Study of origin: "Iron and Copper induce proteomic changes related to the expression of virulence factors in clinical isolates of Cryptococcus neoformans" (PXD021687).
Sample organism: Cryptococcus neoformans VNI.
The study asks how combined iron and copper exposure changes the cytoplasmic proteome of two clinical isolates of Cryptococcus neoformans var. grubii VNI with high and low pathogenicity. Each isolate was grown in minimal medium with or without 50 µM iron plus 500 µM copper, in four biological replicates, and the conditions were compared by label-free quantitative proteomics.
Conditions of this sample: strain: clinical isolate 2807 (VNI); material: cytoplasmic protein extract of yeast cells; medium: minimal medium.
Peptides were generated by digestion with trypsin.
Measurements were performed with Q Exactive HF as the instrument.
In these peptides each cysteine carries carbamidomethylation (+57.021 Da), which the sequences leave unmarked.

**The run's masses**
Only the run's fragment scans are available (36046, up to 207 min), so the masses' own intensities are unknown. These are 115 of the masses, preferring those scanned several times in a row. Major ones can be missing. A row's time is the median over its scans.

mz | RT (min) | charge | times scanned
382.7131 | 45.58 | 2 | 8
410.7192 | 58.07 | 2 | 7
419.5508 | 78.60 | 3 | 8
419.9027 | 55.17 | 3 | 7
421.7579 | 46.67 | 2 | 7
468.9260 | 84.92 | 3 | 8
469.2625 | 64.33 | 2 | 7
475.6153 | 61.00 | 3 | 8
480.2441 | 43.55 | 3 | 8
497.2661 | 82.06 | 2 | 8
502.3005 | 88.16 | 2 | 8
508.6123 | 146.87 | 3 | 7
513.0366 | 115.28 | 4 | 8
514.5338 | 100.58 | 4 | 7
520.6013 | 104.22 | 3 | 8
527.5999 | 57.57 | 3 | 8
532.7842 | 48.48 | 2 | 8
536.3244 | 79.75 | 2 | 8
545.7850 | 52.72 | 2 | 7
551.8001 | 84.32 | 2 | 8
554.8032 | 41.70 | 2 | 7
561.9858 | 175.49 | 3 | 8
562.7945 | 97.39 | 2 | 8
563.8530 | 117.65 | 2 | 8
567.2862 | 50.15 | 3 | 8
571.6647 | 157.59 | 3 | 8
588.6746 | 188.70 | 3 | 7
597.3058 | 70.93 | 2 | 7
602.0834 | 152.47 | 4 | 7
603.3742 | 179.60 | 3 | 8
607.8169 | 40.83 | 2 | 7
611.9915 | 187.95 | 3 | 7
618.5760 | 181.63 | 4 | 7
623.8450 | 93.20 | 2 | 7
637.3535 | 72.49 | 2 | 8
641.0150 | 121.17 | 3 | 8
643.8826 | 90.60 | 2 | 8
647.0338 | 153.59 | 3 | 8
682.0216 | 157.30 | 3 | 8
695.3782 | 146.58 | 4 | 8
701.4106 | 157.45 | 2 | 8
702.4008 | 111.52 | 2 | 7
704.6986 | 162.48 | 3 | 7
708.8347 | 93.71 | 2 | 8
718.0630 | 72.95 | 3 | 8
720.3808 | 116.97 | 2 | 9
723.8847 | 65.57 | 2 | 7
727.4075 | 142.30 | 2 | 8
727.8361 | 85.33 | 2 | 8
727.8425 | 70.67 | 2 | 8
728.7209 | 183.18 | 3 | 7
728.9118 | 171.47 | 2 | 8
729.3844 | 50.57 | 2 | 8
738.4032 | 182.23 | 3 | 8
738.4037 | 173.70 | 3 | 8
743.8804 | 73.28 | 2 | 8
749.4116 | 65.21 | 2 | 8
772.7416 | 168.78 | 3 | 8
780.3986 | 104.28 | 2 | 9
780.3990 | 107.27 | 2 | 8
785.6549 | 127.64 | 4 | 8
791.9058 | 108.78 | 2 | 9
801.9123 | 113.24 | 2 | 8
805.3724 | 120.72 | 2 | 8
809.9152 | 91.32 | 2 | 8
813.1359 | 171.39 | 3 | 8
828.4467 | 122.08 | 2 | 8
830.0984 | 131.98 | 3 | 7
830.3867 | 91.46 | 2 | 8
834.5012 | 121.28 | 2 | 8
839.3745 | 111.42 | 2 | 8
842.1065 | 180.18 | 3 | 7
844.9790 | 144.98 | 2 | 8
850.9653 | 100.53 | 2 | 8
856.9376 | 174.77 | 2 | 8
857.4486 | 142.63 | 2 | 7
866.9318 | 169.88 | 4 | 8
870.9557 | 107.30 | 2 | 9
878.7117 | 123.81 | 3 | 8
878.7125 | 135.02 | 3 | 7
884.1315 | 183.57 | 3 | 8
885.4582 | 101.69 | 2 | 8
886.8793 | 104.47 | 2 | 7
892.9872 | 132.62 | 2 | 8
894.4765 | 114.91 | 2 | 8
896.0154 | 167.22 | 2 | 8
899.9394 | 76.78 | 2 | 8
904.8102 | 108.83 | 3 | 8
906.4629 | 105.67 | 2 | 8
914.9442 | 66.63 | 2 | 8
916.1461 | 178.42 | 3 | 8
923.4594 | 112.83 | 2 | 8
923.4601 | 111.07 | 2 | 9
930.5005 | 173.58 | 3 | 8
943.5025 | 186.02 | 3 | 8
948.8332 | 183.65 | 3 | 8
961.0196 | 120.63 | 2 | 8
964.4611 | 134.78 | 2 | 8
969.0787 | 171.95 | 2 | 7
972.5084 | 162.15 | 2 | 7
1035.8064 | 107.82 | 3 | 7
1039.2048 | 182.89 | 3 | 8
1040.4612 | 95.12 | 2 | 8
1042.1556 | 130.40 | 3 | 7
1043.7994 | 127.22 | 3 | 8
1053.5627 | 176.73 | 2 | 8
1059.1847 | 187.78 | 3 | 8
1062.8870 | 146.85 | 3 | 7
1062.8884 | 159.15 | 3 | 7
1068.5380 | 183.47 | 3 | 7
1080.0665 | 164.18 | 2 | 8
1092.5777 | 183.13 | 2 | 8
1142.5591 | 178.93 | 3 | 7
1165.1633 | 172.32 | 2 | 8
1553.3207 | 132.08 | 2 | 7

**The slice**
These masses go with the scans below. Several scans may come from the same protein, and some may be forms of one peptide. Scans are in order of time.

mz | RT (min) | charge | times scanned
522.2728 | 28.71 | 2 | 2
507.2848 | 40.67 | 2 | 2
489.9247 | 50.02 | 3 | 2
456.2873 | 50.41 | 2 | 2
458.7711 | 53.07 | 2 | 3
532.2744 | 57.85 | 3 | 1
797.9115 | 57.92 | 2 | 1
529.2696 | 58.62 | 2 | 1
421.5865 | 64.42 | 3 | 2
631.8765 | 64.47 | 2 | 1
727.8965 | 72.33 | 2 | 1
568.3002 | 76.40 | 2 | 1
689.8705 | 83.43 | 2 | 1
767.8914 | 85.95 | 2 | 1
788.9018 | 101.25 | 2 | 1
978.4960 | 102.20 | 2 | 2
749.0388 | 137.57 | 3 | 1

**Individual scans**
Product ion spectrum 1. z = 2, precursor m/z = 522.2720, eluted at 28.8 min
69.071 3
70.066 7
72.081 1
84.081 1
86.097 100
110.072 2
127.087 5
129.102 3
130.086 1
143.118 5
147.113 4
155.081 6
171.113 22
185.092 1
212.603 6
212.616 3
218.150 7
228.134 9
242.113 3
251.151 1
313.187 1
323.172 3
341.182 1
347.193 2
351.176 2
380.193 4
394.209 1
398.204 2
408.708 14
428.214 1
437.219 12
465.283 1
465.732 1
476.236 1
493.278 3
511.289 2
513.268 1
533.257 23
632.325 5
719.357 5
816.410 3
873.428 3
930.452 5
Match: IGGPSVGEEAK (99%)
Protein: Uncharacterized protein (CNAG_04801, J9W087)
Interpreted peaks: 147.113 (y1+), 218.150 (y2+), 347.193 (y3+), 476.236 (y4+), 533.257 (y5+), 632.325 (y6+), 719.357 (y7+), 816.410 (y8+), 408.708 (y8++), 873.428 (y9+), 437.219 (y9++), 930.452 (y10+), 465.732 (y10++), 171.113 (b2+), 228.134 (b3+), 511.289 (b6+), 129.102 (y1-H2O+), 130.086 (y1-NH3+), 351.176 (y7-H2O++), 428.214 (y9-H2O++), 394.209 (b5-H2O+), 493.278 (b6-H2O+), 143.118 (a2+), 513.268 (prec-H2O++), 127.087 (GP-CO internal), 155.081 (GP internal), 185.092 (PS internal), 242.113 (GPS internal), 341.182 (GPSV internal), 70.066 (Imm-P), 72.081 (Imm-V), 84.081 (Imm-K-NH3), 86.097 (Imm-L/I)

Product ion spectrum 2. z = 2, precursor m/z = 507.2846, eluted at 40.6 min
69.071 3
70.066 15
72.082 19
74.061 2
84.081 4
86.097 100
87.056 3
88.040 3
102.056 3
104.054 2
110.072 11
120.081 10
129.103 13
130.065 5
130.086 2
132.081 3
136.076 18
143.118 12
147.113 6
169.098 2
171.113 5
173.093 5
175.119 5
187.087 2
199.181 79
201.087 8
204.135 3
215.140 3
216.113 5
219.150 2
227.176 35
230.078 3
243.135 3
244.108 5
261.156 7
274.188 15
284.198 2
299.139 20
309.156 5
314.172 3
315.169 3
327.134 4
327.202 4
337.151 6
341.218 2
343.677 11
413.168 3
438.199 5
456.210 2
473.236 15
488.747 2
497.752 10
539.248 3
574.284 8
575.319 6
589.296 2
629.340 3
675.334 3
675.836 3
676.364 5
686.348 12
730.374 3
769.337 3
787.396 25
Match: ILGGVTPDNK (99%)
Protein: Aspartate-semialdehyde dehydrogenase (CNAG_00256, J9VIJ6)
Interpreted peaks: 147.113 (y1+), 261.156 (y2+), 473.236 (y4+), 574.284 (y5+), 730.374 (y7+), 787.396 (y8+), 227.176 (b2+), 284.198 (b3+), 341.218 (b4+), 129.103 (y1-H2O+), 130.086 (y1-NH3+), 456.210 (y4-NH3+), 199.181 (a2+), 143.118 (LG-CO internal), 171.113 (LG internal), 230.078 (DN internal), 315.169 (GGVT internal), 327.202 (LGGV internal), 70.066 (Imm-P), 72.082 (Imm-V), 74.061 (Imm-T), 84.081 (Imm-K-NH3), 86.097 (Imm-L/I), 87.056 (Imm-N), 88.040 (Imm-D)

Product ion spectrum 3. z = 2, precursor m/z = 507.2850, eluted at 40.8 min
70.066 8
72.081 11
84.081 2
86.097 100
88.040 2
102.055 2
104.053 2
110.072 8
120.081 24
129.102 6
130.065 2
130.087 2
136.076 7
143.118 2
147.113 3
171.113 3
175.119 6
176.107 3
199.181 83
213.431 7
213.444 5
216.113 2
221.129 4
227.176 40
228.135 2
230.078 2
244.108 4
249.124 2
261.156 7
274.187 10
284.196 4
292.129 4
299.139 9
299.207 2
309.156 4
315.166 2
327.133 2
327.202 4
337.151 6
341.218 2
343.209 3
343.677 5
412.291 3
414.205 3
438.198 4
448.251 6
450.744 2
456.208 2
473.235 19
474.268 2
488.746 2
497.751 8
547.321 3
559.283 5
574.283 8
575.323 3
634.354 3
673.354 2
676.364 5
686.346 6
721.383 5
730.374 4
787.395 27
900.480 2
Same precursor as scan 2 and at about the same time. Recurring here: that scan's b3+, b4+, y1+, y2+, y4+, y5+, y7+ and y8+.
Match: ILGGVTPDNK (99%)
Protein: Aspartate-semialdehyde dehydrogenase (CNAG_00256, J9VIJ6)
Interpreted peaks: 147.113 (y1+), 261.156 (y2+), 473.235 (y4+), 574.283 (y5+), 673.354 (y6+), 730.374 (y7+), 787.395 (y8+), 900.480 (y9+), 450.744 (y9++), 227.176 (b2+), 284.196 (b3+), 341.218 (b4+), 129.102 (y1-H2O+), 130.087 (y1-NH3+), 456.208 (y4-NH3+), 199.181 (a2+), 143.118 (LG-CO internal), 171.113 (LG internal), 228.135 (LGG internal), 230.078 (DN internal), 315.166 (GGVT internal), 327.133 (PDN internal), 327.202 (LGGV internal), 70.066 (Imm-P), 72.081 (Imm-V), 84.081 (Imm-K-NH3), 86.097 (Imm-L/I), 88.040 (Imm-D)

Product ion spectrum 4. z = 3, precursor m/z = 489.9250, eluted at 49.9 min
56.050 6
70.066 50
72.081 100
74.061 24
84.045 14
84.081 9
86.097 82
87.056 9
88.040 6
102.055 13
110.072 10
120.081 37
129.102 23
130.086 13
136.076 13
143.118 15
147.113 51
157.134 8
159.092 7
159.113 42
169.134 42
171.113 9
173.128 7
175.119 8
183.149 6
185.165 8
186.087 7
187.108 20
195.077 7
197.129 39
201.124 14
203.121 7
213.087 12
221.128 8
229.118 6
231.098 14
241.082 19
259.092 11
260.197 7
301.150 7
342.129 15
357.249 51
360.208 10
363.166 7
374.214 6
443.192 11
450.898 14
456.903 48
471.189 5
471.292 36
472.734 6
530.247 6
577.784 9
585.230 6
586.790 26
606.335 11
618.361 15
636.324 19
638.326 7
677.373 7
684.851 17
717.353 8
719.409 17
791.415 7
Match: VPVIDGHTGCVSVK (90%)
Protein: Aspartate-semialdehyde dehydrogenase (CNAG_00256, J9VIJ6)
Interpreted peaks: 147.113 (y1+), 74.061 (y1++), 472.734 (y9++), 530.247 (y10++), 586.790 (y11++), 636.324 (y12++), 684.851 (y13++), 456.903 (y13+++), 197.129 (b2+), 129.102 (y1-H2O+), 130.086 (y1-NH3+), 577.784 (y11-H2O++), 169.134 (a2+), 159.113 (VS-CO internal), 187.108 (VS internal), 201.124 (ID-CO internal), 229.118 (ID internal), 70.066 (Imm-P), 72.081 (Imm-V), 84.081 (Imm-K-NH3), 86.097 (Imm-L/I), 88.040 (Imm-D), 110.072 (Imm-H)
Likely also present: EETFNPIK [z=2] - 259.092 (b2+), 260.197 (y2+), 357.249 (y3+), 471.292 (y4+), 618.361 (y5+), 719.409 (y6+)

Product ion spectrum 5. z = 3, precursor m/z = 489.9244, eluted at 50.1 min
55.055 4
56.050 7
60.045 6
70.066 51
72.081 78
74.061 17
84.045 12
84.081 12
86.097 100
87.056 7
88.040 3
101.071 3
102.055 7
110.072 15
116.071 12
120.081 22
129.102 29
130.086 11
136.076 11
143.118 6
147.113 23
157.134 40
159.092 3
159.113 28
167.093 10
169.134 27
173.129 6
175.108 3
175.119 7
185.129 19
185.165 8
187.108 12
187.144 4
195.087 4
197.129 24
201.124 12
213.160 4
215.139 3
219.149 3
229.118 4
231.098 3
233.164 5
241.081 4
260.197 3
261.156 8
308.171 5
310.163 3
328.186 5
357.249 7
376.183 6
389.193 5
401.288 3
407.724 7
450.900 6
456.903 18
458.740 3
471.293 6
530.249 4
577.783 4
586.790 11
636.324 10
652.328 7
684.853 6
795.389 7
The same precursor as scan 4 and at about the same time. Shared peaks include that scan's b2+, y1+, y1++, y10++, y11++, y12++, y13++ and y13+++.
Match: VPVIDGHTGCVSVK (90%)
Protein: Aspartate-semialdehyde dehydrogenase (CNAG_00256, J9VIJ6)
Interpreted peaks: 147.113 (y1+), 74.061 (y1++), 530.249 (y10++), 586.790 (y11++), 636.324 (y12++), 684.853 (y13++), 456.903 (y13+++), 197.129 (b2+), 129.102 (y1-H2O+), 130.086 (y1-NH3+), 577.783 (y11-H2O++), 652.328 (b13-H2O++), 169.134 (a2+), 159.113 (VS-CO internal), 167.093 (GH-CO internal), 185.165 (VI-CO internal), 187.108 (VS internal), 195.087 (GH internal), 201.124 (ID-CO internal), 213.160 (VI internal), 229.118 (ID internal), 328.186 (VID internal), 60.045 (Imm-S), 70.066 (Imm-P), 72.081 (Imm-V), 84.081 (Imm-K-NH3), 86.097 (Imm-L/I), 88.040 (Imm-D), 110.072 (Imm-H)

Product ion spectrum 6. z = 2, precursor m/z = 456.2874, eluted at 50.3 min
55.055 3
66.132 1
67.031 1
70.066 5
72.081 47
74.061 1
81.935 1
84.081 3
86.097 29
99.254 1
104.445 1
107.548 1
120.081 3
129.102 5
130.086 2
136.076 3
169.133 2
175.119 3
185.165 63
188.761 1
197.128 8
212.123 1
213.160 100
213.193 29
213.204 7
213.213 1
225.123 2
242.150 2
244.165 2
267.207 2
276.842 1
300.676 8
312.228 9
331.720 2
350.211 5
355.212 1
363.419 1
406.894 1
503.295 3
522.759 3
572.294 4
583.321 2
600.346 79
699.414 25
Match: VIVPSQIR (85%)
Protein: Glucosidase 2 subunit beta (CNAG_00461, J9VEU9)
Interpreted peaks: 175.119 (y1+), 503.295 (y4+), 600.346 (y5+), 300.676 (y5++), 699.414 (y6+), 350.211 (y6++), 213.160 (b2+), 312.228 (b3+), 583.321 (y5-NH3+), 185.165 (a2+), 169.133 (VP-CO internal), 197.128 (VP internal), 242.150 (QI internal), 70.066 (Imm-P), 72.081 (Imm-V), 86.097 (Imm-L/I)

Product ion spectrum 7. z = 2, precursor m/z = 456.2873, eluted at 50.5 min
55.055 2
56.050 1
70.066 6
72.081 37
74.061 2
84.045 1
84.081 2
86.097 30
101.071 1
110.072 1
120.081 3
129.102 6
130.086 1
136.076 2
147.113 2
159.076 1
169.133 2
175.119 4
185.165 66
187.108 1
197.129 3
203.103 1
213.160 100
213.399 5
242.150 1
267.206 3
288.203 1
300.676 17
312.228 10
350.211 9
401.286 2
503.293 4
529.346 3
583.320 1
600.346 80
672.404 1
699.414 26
The same precursor as scan 6 and at about the same time. Recurring here: scan 6's b2+, b3+, y1+, y4+, y5+, y5++, y6+ and y6++.
Match: VIVPSQIR (98%)
Protein: Glucosidase 2 subunit beta (CNAG_00461, J9VEU9)
Interpreted peaks: 175.119 (y1+), 288.203 (y2+), 503.293 (y4+), 600.346 (y5+), 300.676 (y5++), 699.414 (y6+), 350.211 (y6++), 213.160 (b2+), 312.228 (b3+), 583.320 (y5-NH3+), 185.165 (a2+), 169.133 (VP-CO internal), 197.129 (VP internal), 242.150 (QI internal), 70.066 (Imm-P), 72.081 (Imm-V), 84.045 (Imm-Q-NH3), 86.097 (Imm-L/I), 101.071 (Imm-Q)

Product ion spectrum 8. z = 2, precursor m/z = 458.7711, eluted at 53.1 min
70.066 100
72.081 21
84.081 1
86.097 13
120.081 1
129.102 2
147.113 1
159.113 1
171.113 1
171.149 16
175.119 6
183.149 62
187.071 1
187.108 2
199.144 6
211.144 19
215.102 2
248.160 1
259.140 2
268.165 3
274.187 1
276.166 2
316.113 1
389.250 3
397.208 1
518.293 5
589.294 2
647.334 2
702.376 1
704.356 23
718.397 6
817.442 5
Match: VVEDILTK (90%)
Protein: Uncharacterized protein (CNAG_04801, J9W087)
Interpreted peaks: 147.113 (y1+), 248.160 (y2+), 718.397 (y6+), 199.144 (b2+), 129.102 (y1-H2O+), 171.149 (a2+), 72.081 (Imm-V), 84.081 (Imm-K-NH3), 86.097 (Imm-L/I)

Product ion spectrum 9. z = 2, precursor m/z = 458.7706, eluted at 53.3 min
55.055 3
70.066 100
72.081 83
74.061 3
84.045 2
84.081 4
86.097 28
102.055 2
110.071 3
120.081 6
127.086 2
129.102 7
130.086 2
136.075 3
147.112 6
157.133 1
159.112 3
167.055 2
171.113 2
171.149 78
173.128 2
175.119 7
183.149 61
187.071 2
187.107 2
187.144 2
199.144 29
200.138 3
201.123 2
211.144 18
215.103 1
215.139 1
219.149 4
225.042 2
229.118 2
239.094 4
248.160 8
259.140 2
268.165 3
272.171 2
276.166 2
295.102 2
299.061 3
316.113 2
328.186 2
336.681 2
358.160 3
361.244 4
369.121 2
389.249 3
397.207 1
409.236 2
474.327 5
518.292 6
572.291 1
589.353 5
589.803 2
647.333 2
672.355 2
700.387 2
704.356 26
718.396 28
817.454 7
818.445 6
The same precursor as scan 8 and at about the same time. Recurring here: scan 8's b2+, y1+, y2+ and y6+.
Match: VVEDILTK (99%)
Protein: Uncharacterized protein (CNAG_04801, J9W087)
Interpreted peaks: 147.112 (y1+), 248.160 (y2+), 361.244 (y3+), 474.327 (y4+), 589.353 (y5+), 718.396 (y6+), 409.236 (y7++), 199.144 (b2+), 328.186 (b3+), 129.102 (y1-H2O+), 130.086 (y1-NH3+), 700.387 (y6-H2O+), 171.149 (a2+), 187.144 (LT-CO internal), 201.123 (VE-CO internal), 215.139 (LT internal), 229.118 (VE internal), 358.160 (EDI internal), 72.081 (Imm-V), 74.061 (Imm-T), 84.045 (Imm-E-H2O), 84.081 (Imm-K-NH3), 86.097 (Imm-L/I), 102.055 (Imm-E)

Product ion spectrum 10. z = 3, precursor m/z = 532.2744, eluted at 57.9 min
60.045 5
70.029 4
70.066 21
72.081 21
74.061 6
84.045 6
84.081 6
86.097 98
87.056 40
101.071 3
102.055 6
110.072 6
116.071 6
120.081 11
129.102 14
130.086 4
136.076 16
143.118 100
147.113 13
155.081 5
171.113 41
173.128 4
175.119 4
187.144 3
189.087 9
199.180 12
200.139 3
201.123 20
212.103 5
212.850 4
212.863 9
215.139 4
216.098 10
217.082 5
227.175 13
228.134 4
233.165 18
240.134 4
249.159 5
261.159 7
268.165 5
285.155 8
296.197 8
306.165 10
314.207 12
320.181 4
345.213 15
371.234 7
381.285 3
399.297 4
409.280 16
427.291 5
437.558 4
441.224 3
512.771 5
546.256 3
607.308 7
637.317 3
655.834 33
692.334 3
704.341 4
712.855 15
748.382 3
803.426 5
Match: GLNPGLYDKYEPTK (90%)
Protein: Glucosidase 2 subunit beta (CNAG_00461, J9VEU9)
Interpreted peaks: 147.113 (y1+), 74.061 (y1++), 345.213 (y3+), 637.317 (y5+), 607.308 (y10++), 655.834 (y11++), 437.558 (y11+++), 712.855 (y12++), 171.113 (b2+), 285.155 (b3+), 129.102 (y1-H2O+), 130.086 (y1-NH3+), 116.071 (y2-NH3++), 748.382 (y6-NH3+), 704.341 (y12-NH3++), 143.118 (a2+), 155.081 (PG internal), 200.139 (LN-CO internal), 212.103 (NP internal), 228.134 (LN internal), 268.165 (PGL internal), 546.256 (PGLYD internal), 70.066 (Imm-P), 84.045 (Imm-E-H2O), 84.081 (Imm-K-NH3), 86.097 (Imm-L/I), 87.056 (Imm-N), 102.055 (Imm-E), 136.076 (Imm-Y)

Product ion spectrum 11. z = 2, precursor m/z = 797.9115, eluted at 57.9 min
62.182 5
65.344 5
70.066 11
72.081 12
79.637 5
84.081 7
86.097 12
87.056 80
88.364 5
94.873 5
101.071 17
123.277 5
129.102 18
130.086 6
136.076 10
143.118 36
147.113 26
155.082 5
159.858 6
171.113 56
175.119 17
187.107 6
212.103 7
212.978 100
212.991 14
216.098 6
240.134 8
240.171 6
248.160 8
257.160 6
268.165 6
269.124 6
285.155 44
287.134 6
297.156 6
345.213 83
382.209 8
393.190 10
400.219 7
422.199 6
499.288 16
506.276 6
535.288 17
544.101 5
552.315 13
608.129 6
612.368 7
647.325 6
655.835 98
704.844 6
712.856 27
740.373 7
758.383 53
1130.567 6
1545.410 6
Same neutral mass as scan 10, at another charge and at about the same time. Shared peaks include scan 10's b2+, b3+, y1+, y3+, y11++ and y12++.
Match: GLNPGLYDKYEPTK (99%)
Protein: Glucosidase 2 subunit beta (CNAG_00461, J9VEU9)
Interpreted peaks: 147.113 (y1+), 248.160 (y2+), 345.213 (y3+), 655.835 (y11++), 712.856 (y12++), 171.113 (b2+), 285.155 (b3+), 382.209 (b4+), 552.315 (b6+), 129.102 (y1-H2O+), 130.086 (y1-NH3+), 647.325 (y11-NH3++), 422.199 (b5-NH3+), 535.288 (b6-NH3+), 143.118 (a2+), 257.160 (a3+), 155.082 (PG internal), 212.103 (NP internal), 268.165 (PGL internal), 269.124 (NPG internal), 70.066 (Imm-P), 84.081 (Imm-K-NH3), 86.097 (Imm-L/I), 87.056 (Imm-N), 136.076 (Imm-Y)

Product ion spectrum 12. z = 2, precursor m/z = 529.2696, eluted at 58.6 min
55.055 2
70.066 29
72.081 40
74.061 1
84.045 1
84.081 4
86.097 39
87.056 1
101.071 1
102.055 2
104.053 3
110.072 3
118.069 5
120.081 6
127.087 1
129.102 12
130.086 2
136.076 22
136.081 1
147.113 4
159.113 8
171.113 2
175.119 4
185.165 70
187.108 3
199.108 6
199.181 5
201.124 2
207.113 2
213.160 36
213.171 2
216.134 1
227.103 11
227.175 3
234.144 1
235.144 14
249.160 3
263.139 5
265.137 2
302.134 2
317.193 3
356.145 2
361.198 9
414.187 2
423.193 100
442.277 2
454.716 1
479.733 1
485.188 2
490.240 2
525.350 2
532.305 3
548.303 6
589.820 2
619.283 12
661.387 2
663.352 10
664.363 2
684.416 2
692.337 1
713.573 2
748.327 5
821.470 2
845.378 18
Match: VLPEEEWR (99%)
Protein: Uncharacterized protein (CNAG_04801, J9W087)
Interpreted peaks: 175.119 (y1+), 361.198 (y2+), 490.240 (y3+), 619.283 (y4+), 748.327 (y5+), 845.378 (y6+), 423.193 (y6++), 479.733 (y7++), 213.160 (b2+), 414.187 (y6-H2O++), 185.165 (a2+), 199.108 (PE-CO internal), 227.103 (PE internal), 356.145 (PEE internal), 485.188 (PEEE internal), 70.066 (Imm-P), 72.081 (Imm-V), 84.045 (Imm-E-H2O), 86.097 (Imm-L/I), 102.055 (Imm-E)

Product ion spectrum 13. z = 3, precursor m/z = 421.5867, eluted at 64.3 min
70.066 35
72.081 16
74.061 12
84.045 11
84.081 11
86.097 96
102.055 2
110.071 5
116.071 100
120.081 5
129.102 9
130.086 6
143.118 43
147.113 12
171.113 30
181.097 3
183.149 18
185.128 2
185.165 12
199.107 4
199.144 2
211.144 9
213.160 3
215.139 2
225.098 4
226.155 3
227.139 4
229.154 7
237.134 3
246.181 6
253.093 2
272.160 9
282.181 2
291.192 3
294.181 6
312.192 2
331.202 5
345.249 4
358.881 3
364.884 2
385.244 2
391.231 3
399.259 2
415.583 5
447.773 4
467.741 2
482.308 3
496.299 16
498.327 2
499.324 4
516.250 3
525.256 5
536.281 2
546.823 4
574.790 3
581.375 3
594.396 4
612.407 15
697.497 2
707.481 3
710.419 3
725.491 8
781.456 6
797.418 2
Match: GLTPLAEVHVVK (99%)
Protein: Uncharacterized protein (CNAG_04801, J9W087)
Interpreted peaks: 147.113 (y1+), 74.061 (y1++), 246.181 (y2+), 345.249 (y3+), 482.308 (y4+), 581.375 (y5+), 291.192 (y5++), 710.419 (y6+), 391.231 (y7++), 447.773 (y8++), 496.299 (y9++), 331.202 (y9+++), 546.823 (y10++), 364.884 (y10+++), 171.113 (b2+), 272.160 (b3+), 129.102 (y1-H2O+), 130.086 (y1-NH3+), 229.154 (y2-NH3+), 143.118 (a2+), 415.583 (prec-H2O+++), 181.097 (TP-H2O internal), 183.149 (PL-CO internal), 185.128 (LA internal), 199.107 (TP internal), 199.144 (VV internal), 211.144 (PL internal), 215.139 (LT internal), 237.134 (VH internal), 282.181 (PLA internal), 294.181 (LTP-H2O internal), 312.192 (LTP internal), 70.066 (Imm-P), 72.081 (Imm-V), 84.045 (Imm-E-H2O), 84.081 (Imm-K-NH3), 86.097 (Imm-L/I), 102.055 (Imm-E), 110.071 (Imm-H)

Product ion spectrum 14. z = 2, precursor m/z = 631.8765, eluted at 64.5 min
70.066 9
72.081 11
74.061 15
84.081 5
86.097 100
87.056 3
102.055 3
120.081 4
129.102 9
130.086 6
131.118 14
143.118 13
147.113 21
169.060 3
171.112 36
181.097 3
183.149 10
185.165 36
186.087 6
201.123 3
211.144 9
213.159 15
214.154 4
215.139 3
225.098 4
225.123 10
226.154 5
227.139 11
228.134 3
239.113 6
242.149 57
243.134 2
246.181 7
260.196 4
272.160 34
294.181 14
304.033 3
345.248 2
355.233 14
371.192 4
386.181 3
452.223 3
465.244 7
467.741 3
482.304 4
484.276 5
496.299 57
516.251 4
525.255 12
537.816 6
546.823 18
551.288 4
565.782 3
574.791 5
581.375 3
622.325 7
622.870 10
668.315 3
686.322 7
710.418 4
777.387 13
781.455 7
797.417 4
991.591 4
Same neutral mass as scan 13, in a different charge state and at about the same time. Recurring here: scan 13's b3+, y1+, y2+, y3+, y5+, y6+, y9++ and y10++.
Match: GLTPLAEVHVVK (99%)
Protein: Uncharacterized protein (CNAG_04801, J9W087)
Interpreted peaks: 147.113 (y1+), 246.181 (y2+), 345.248 (y3+), 581.375 (y5+), 710.418 (y6+), 991.591 (y9+), 496.299 (y9++), 546.823 (y10++), 171.112 (b2+), 272.160 (b3+), 129.102 (y1-H2O+), 130.086 (y1-NH3+), 537.816 (y10-H2O++), 143.118 (a2+), 622.870 (prec-H2O++), 183.149 (PL-CO internal), 211.144 (PL internal), 215.139 (LT internal), 465.244 (EVHV internal), 70.066 (Imm-P), 72.081 (Imm-V), 74.061 (Imm-T), 84.081 (Imm-K-NH3), 86.097 (Imm-L/I), 102.055 (Imm-E)
Likely also present: IQLEPEVYNR [z=2] - 242.149 (b2+), 355.233 (b3+), 452.223 (y3+), 484.276 (b4+), 551.288 (y4+), 777.387 (y6+)

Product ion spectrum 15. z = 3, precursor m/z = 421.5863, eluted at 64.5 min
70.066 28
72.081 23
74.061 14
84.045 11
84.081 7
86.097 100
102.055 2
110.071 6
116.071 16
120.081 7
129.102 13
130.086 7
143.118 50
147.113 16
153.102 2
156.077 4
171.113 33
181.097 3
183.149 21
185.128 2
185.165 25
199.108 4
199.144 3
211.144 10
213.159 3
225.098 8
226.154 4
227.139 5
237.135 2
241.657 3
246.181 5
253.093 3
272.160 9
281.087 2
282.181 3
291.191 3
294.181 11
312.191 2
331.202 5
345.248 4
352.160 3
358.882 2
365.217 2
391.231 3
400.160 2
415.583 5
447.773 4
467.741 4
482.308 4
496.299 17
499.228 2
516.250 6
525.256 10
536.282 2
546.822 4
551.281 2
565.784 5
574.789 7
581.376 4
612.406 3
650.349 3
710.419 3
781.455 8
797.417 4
The same precursor as scan 13 and at about the same time. Recurring here: that scan's y5+, y5++, y6+, y7++, y8++, y9++, y9+++ and y10++.
Match: GLTPLAEVHVVK (99%)
Protein: Uncharacterized protein (CNAG_04801, J9W087)
Interpreted peaks: 147.113 (y1+), 74.061 (y1++), 246.181 (y2+), 345.248 (y3+), 482.308 (y4+), 241.657 (y4++), 581.376 (y5+), 291.191 (y5++), 710.419 (y6+), 391.231 (y7++), 447.773 (y8++), 496.299 (y9++), 331.202 (y9+++), 546.822 (y10++), 171.113 (b2+), 272.160 (b3+), 129.102 (y1-H2O+), 130.086 (y1-NH3+), 153.102 (b2-H2O+), 143.118 (a2+), 415.583 (prec-H2O+++), 181.097 (TP-H2O internal), 183.149 (PL-CO internal), 185.128 (LA internal), 199.108 (TP internal), 199.144 (VV internal), 211.144 (PL internal), 237.135 (VH internal), 282.181 (PLA internal), 294.181 (LTP-H2O internal), 312.191 (LTP internal), 70.066 (Imm-P), 72.081 (Imm-V), 84.045 (Imm-E-H2O), 84.081 (Imm-K-NH3), 86.097 (Imm-L/I), 102.055 (Imm-E), 110.071 (Imm-H)

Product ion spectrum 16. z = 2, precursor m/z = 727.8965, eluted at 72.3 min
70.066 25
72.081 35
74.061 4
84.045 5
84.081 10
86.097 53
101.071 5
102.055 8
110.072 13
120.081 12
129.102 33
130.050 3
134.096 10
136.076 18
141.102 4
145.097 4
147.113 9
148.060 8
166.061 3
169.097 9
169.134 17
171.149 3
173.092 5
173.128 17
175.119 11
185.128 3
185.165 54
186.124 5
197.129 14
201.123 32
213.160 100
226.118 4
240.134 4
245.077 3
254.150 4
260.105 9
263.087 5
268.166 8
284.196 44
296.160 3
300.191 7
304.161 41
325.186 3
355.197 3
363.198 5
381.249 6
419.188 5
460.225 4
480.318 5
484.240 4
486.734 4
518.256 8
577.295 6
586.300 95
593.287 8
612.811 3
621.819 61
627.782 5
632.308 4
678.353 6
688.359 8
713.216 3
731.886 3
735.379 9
Match: IVAPVGTEGIVDER (99%)
Protein: Pirin (CNAG_06512, J9VW86)
Interpreted peaks: 175.119 (y1+), 304.161 (y2+), 419.188 (y3+), 518.256 (y4+), 688.359 (y6+), 586.300 (y11++), 621.819 (y12++), 213.160 (b2+), 284.196 (b3+), 381.249 (b4+), 480.318 (b5+), 577.295 (y11-H2O++), 612.811 (y12-H2O++), 185.165 (a2+), 141.102 (AP-CO internal), 169.097 (AP internal), 169.134 (PV-CO internal), 197.129 (PV internal), 245.077 (DE internal), 254.150 (PVG internal), 268.166 (VAP internal), 325.186 (APVG internal), 355.197 (PVGT internal), 484.240 (PVGTE internal), 70.066 (Imm-P), 72.081 (Imm-V), 74.061 (Imm-T), 84.045 (Imm-E-H2O), 86.097 (Imm-L/I), 102.055 (Imm-E)
Likely also present: TVVCMEGPAFSTR [z=2] - 201.123 (b2+), 300.191 (b3+), 363.198 (y3+), 460.225 (b4+), 678.353 (y6+), 735.379 (y7+)

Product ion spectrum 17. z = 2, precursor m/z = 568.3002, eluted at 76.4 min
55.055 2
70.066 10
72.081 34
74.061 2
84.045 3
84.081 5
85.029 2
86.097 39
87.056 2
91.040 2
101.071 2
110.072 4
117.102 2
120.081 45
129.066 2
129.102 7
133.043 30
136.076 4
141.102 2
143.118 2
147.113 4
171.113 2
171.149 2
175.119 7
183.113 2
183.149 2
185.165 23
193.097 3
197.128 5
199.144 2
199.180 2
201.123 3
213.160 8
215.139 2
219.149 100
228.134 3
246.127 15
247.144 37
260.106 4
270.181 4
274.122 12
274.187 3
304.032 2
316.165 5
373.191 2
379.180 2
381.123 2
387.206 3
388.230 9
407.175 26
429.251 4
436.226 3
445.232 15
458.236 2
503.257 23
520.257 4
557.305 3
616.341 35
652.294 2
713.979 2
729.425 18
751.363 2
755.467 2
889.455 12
Match: FVCLIDNVR (99%)
Protein: Aspartate-semialdehyde dehydrogenase (CNAG_00256, J9VIJ6)
Interpreted peaks: 175.119 (y1+), 274.187 (y2+), 388.230 (y3+), 503.257 (y4+), 616.341 (y5+), 729.425 (y6+), 889.455 (y7+), 445.232 (y7++), 247.144 (b2+), 407.175 (b3+), 520.257 (b4+), 436.226 (y7-H2O++), 219.149 (a2+), 379.180 (a3+), 246.127 (CL-CO internal), 260.106 (VC internal), 274.122 (CL internal), 373.191 (VCL internal), 387.206 (CLI internal), 72.081 (Imm-V), 86.097 (Imm-L/I), 87.056 (Imm-N), 120.081 (Imm-F), 133.043 (Imm-C(cam))

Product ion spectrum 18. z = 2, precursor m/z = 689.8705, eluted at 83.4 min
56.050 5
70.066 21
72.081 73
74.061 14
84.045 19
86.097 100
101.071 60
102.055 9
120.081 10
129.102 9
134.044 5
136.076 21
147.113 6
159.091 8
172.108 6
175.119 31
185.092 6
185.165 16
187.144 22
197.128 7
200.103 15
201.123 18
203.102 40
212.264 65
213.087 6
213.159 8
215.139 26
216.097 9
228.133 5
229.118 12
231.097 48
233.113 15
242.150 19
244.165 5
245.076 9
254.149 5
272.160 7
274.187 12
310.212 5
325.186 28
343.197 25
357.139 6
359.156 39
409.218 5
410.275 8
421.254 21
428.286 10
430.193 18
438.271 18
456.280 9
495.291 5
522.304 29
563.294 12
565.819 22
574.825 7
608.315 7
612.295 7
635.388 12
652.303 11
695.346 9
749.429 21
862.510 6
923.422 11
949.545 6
Match: TEQASLNLTFVR (99%)
Protein: FK506-binding protein (CNAG_01148, J9VKK7)
Interpreted peaks: 175.119 (y1+), 274.187 (y2+), 421.254 (y3+), 522.304 (y4+), 635.388 (y5+), 749.429 (y6+), 862.510 (y7+), 949.545 (y8+), 574.825 (y10++), 231.097 (b2+), 359.156 (b3+), 430.193 (b4+), 565.819 (y10-H2O++), 213.087 (b2-H2O+), 612.295 (b6-H2O+), 74.061 (a1+), 203.102 (a2+), 172.108 (QA-CO internal), 187.144 (LT-CO internal), 197.128 (LT-H2O internal), 200.103 (QA internal), 201.123 (SL internal), 215.139 (LT internal), 228.133 (LN internal), 254.149 (ASL-H2O internal), 272.160 (ASL internal), 72.081 (Imm-V), 84.045 (Imm-E-H2O), 86.097 (Imm-L/I), 101.071 (Imm-Q), 102.055 (Imm-E), 120.081 (Imm-F)
Likely also present: AGLTLGDVDQYAR [z=2] - 242.150 (b3+), 343.197 (b4+), 409.218 (y3+), 456.280 (b5+), 652.303 (y5+), 923.422 (y8+)

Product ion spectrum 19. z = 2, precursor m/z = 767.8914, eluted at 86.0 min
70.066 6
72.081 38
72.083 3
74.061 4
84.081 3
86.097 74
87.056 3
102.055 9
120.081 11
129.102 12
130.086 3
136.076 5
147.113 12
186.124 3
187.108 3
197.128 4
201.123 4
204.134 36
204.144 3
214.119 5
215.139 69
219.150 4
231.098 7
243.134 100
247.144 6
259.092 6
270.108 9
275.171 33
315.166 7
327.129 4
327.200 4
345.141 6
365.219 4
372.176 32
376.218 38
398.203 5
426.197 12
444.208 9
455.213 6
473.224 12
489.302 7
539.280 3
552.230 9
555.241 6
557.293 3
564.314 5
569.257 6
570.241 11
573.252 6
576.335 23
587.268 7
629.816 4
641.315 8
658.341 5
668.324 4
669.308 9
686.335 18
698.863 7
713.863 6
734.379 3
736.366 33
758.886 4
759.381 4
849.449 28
Match: LEETNVLCSLTAGK (99%)
Protein: FK506-binding protein (CNAG_01148, J9VKK7)
Interpreted peaks: 147.113 (y1+), 204.134 (y2+), 275.171 (y3+), 376.218 (y4+), 489.302 (y5+), 576.335 (y6+), 736.366 (y7+), 849.449 (y8+), 243.134 (b2+), 372.176 (b3+), 473.224 (b4+), 587.268 (b5+), 686.335 (b6+), 129.102 (y1-H2O+), 130.086 (y1-NH3+), 186.124 (y2-H2O+), 187.108 (y2-NH3+), 455.213 (b4-H2O+), 569.257 (b5-H2O+), 570.241 (b5-NH3+), 668.324 (b6-H2O+), 669.308 (b6-NH3+), 215.139 (a2+), 658.341 (a6+), 758.886 (prec-H2O++), 759.381 (prec-NH3++), 201.123 (SL internal), 214.119 (NV internal), 231.098 (ET internal), 259.092 (EE internal), 315.166 (TNV internal), 327.129 (ETN-H2O internal), 327.200 (NVL internal), 345.141 (ETN internal), 444.208 (ETNV internal), 72.081 (Imm-V), 74.061 (Imm-T), 84.081 (Imm-K-NH3), 86.097 (Imm-L/I), 87.056 (Imm-N), 102.055 (Imm-E)

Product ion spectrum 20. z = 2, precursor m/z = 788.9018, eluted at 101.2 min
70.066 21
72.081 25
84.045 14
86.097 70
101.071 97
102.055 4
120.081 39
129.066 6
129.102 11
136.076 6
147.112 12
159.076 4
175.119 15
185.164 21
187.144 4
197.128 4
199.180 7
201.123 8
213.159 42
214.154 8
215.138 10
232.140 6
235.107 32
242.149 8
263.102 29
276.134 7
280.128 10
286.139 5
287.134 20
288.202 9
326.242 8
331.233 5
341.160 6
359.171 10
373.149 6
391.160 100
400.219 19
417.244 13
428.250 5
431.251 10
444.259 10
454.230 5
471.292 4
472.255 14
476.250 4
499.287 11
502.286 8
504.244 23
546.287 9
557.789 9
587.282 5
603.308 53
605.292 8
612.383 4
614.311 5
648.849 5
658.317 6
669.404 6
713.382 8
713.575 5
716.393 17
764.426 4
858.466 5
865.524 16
Match: DFQITNAALGEELR (99%)
Protein: FK506-binding protein (CNAG_01148, J9VKK7)
Interpreted peaks: 175.119 (y1+), 288.202 (y2+), 417.244 (y3+), 546.287 (y4+), 603.308 (y5+), 716.393 (y6+), 858.466 (y8+), 263.102 (b2+), 391.160 (b3+), 504.244 (b4+), 605.292 (b5+), 400.219 (y3-NH3+), 648.849 (y12-H2O++), 373.149 (b3-H2O+), 587.282 (b5-H2O+), 235.107 (a2+), 476.250 (a4+), 187.144 (IT-CO internal), 197.128 (IT-H2O internal), 214.154 (QI-CO internal), 215.138 (IT internal), 242.149 (QI internal), 276.134 (FQ internal), 84.045 (Imm-E-H2O), 86.097 (Imm-L/I), 101.071 (Imm-Q), 102.055 (Imm-E), 120.081 (Imm-F)
Likely also present: TGQIVDVPVGPGLLGR [z=2] - 159.076 (b2+), 232.140 (y2+), 287.134 (b3+), 499.287 (b5+), 612.383 (y6+), 614.311 (b6+), 669.404 (y7+), 713.382 (b7+), 865.524 (y9+)

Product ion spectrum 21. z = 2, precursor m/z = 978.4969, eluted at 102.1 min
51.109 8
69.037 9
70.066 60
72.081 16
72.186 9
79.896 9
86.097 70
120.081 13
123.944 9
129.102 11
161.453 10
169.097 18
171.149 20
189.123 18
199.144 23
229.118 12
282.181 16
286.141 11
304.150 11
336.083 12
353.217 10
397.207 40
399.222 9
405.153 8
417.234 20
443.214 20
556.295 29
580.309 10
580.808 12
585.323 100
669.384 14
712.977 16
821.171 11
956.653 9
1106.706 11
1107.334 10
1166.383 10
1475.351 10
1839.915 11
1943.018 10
Match: VVEDILTKDDENPAIDGI (90%)
Protein: Uncharacterized protein (CNAG_04801, J9W087)
Interpreted peaks: 189.123 (y2+), 304.150 (y3+), 417.234 (y4+), 585.323 (y6+), 199.144 (b2+), 443.214 (b4+), 556.295 (b5+), 669.384 (b6+), 286.141 (y3-H2O+), 399.222 (y4-H2O+), 171.149 (a2+), 169.097 (PA internal), 229.118 (VE internal), 282.181 (PAI internal), 397.207 (PAID internal), 70.066 (Imm-P), 72.081 (Imm-V), 86.097 (Imm-L/I)

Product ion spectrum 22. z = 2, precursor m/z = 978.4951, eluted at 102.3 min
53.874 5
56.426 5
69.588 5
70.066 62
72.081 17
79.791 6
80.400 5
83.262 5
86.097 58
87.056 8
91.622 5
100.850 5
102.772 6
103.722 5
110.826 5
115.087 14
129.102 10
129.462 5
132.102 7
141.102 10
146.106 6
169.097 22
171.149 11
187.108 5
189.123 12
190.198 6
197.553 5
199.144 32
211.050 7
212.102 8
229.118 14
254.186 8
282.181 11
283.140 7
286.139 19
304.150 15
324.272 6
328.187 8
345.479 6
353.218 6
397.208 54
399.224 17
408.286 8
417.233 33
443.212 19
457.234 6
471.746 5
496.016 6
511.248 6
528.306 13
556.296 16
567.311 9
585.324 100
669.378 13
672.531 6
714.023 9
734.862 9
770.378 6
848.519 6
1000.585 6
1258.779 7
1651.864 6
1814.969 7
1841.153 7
Same precursor as scan 21 and at about the same time. Recurring here: that scan's b2+, b4+, b5+, b6+, y2+, y3+, y4+ and y6+.
Match: VVEDILTKDDENPAIDGI (99%)
Protein: Uncharacterized protein (CNAG_04801, J9W087)
Interpreted peaks: 132.102 (y1+), 189.123 (y2+), 304.150 (y3+), 417.233 (y4+), 585.324 (y6+), 199.144 (b2+), 328.187 (b3+), 443.212 (b4+), 556.296 (b5+), 669.378 (b6+), 734.862 (b13++), 770.378 (b14++), 286.139 (y3-H2O+), 399.224 (y4-H2O+), 567.311 (y6-H2O+), 171.149 (a2+), 528.306 (a5+), 141.102 (PA-CO internal), 169.097 (PA internal), 212.102 (NP internal), 229.118 (VE internal), 282.181 (PAI internal), 283.140 (NPA internal), 397.208 (PAID internal), 70.066 (Imm-P), 72.081 (Imm-V), 86.097 (Imm-L/I), 87.056 (Imm-N)

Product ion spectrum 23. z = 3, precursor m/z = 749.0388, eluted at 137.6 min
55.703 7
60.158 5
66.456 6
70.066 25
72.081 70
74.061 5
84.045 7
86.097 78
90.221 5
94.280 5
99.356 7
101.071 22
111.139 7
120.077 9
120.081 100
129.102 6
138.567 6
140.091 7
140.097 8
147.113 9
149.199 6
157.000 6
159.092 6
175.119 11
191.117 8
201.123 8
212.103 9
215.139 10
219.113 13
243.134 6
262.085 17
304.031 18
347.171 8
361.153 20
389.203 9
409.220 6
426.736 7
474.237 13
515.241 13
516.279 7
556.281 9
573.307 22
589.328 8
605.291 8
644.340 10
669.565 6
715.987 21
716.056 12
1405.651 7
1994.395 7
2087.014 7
Match: M(ox)NVLVPTVFAQPNFFDAYR (90%)
Protein: Uncharacterized protein (CNAG_04801, J9W087)
Interpreted peaks: 175.119 (y1+), 409.220 (y3+), 515.241 (y8++), 262.085 (b2+), 361.153 (b3+), 474.237 (b4+), 573.307 (b5+), 556.281 (b5-NH3+), 191.117 (FA-CO internal), 201.123 (TV internal), 212.103 (PN internal), 219.113 (FA internal), 347.171 (FAQ internal), 516.279 (PTVFA internal), 644.340 (PTVFAQ internal), 70.066 (Imm-P), 72.081 (Imm-V), 74.061 (Imm-T), 84.045 (Imm-Q-NH3), 86.097 (Imm-L/I), 101.071 (Imm-Q), 120.081 (Imm-F)

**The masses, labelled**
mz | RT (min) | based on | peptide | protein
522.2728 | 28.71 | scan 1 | IGGPSVGEEAK | Uncharacterized protein (J9W087)
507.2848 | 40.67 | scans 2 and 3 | ILGGVTPDNK | Aspartate-semialdehyde dehydrogenase (J9VIJ6)
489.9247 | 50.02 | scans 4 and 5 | VPVIDGHTGCVSVK | Aspartate-semialdehyde dehydrogenase (J9VIJ6)
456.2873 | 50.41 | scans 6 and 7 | VIVPSQIR | Glucosidase 2 subunit beta (J9VEU9)
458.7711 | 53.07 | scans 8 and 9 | VVEDILTK | Uncharacterized protein (J9W087)
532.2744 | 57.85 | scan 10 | GLNPGLYDKYEPTK | Glucosidase 2 subunit beta (J9VEU9)
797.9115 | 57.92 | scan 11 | GLNPGLYDKYEPTK | Glucosidase 2 subunit beta (J9VEU9)
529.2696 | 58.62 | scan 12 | VLPEEEWR | Uncharacterized protein (J9W087)
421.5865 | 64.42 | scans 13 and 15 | GLTPLAEVHVVK | Uncharacterized protein (J9W087)
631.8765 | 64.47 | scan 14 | GLTPLAEVHVVK | Uncharacterized protein (J9W087)
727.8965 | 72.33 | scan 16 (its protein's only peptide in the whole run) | IVAPVGTEGIVDER | Pirin (J9VW86) (rests on one peptide)
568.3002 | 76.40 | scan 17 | FVCLIDNVR | Aspartate-semialdehyde dehydrogenase (J9VIJ6)
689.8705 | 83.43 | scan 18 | TEQASLNLTFVR | FK506-binding protein (J9VKK7)
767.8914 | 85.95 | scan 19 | LEETNVLCSLTAGK | FK506-binding protein (J9VKK7)
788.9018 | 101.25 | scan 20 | DFQITNAALGEELR | FK506-binding protein (J9VKK7)
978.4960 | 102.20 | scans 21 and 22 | VVEDILTKDDENPAIDGI | Uncharacterized protein (J9W087)
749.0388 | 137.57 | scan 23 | M(ox)NVLVPTVFAQPNFFDAYR | Uncharacterized protein (J9W087)

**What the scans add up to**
- Scans 1, 8, 9, 12, 13, 14, 15, 21, 22 and 23: 6 peptides of Uncharacterized protein (CNAG_04801, J9W087). These scans cover residues 318-336, 383-394, 468-486 and 500-517 of its 517 residues.
- Scans 2, 3, 4, 5 and 17: 3 peptides of Aspartate-semialdehyde dehydrogenase (CNAG_00256, J9VIJ6). These scans cover residues 223-232, 251-264 and 338-346 of its 367 residues.
- Scans 6, 7, 10 and 11: 2 peptides of Glucosidase 2 subunit beta (CNAG_00461, J9VEU9). These scans cover residues 30-51 of its 557 residues.
- Scans 18, 19 and 20: 3 peptides of FK506-binding protein (CNAG_01148, J9VKK7). These scans cover residues 25-38 and 122-147 of its 409 residues.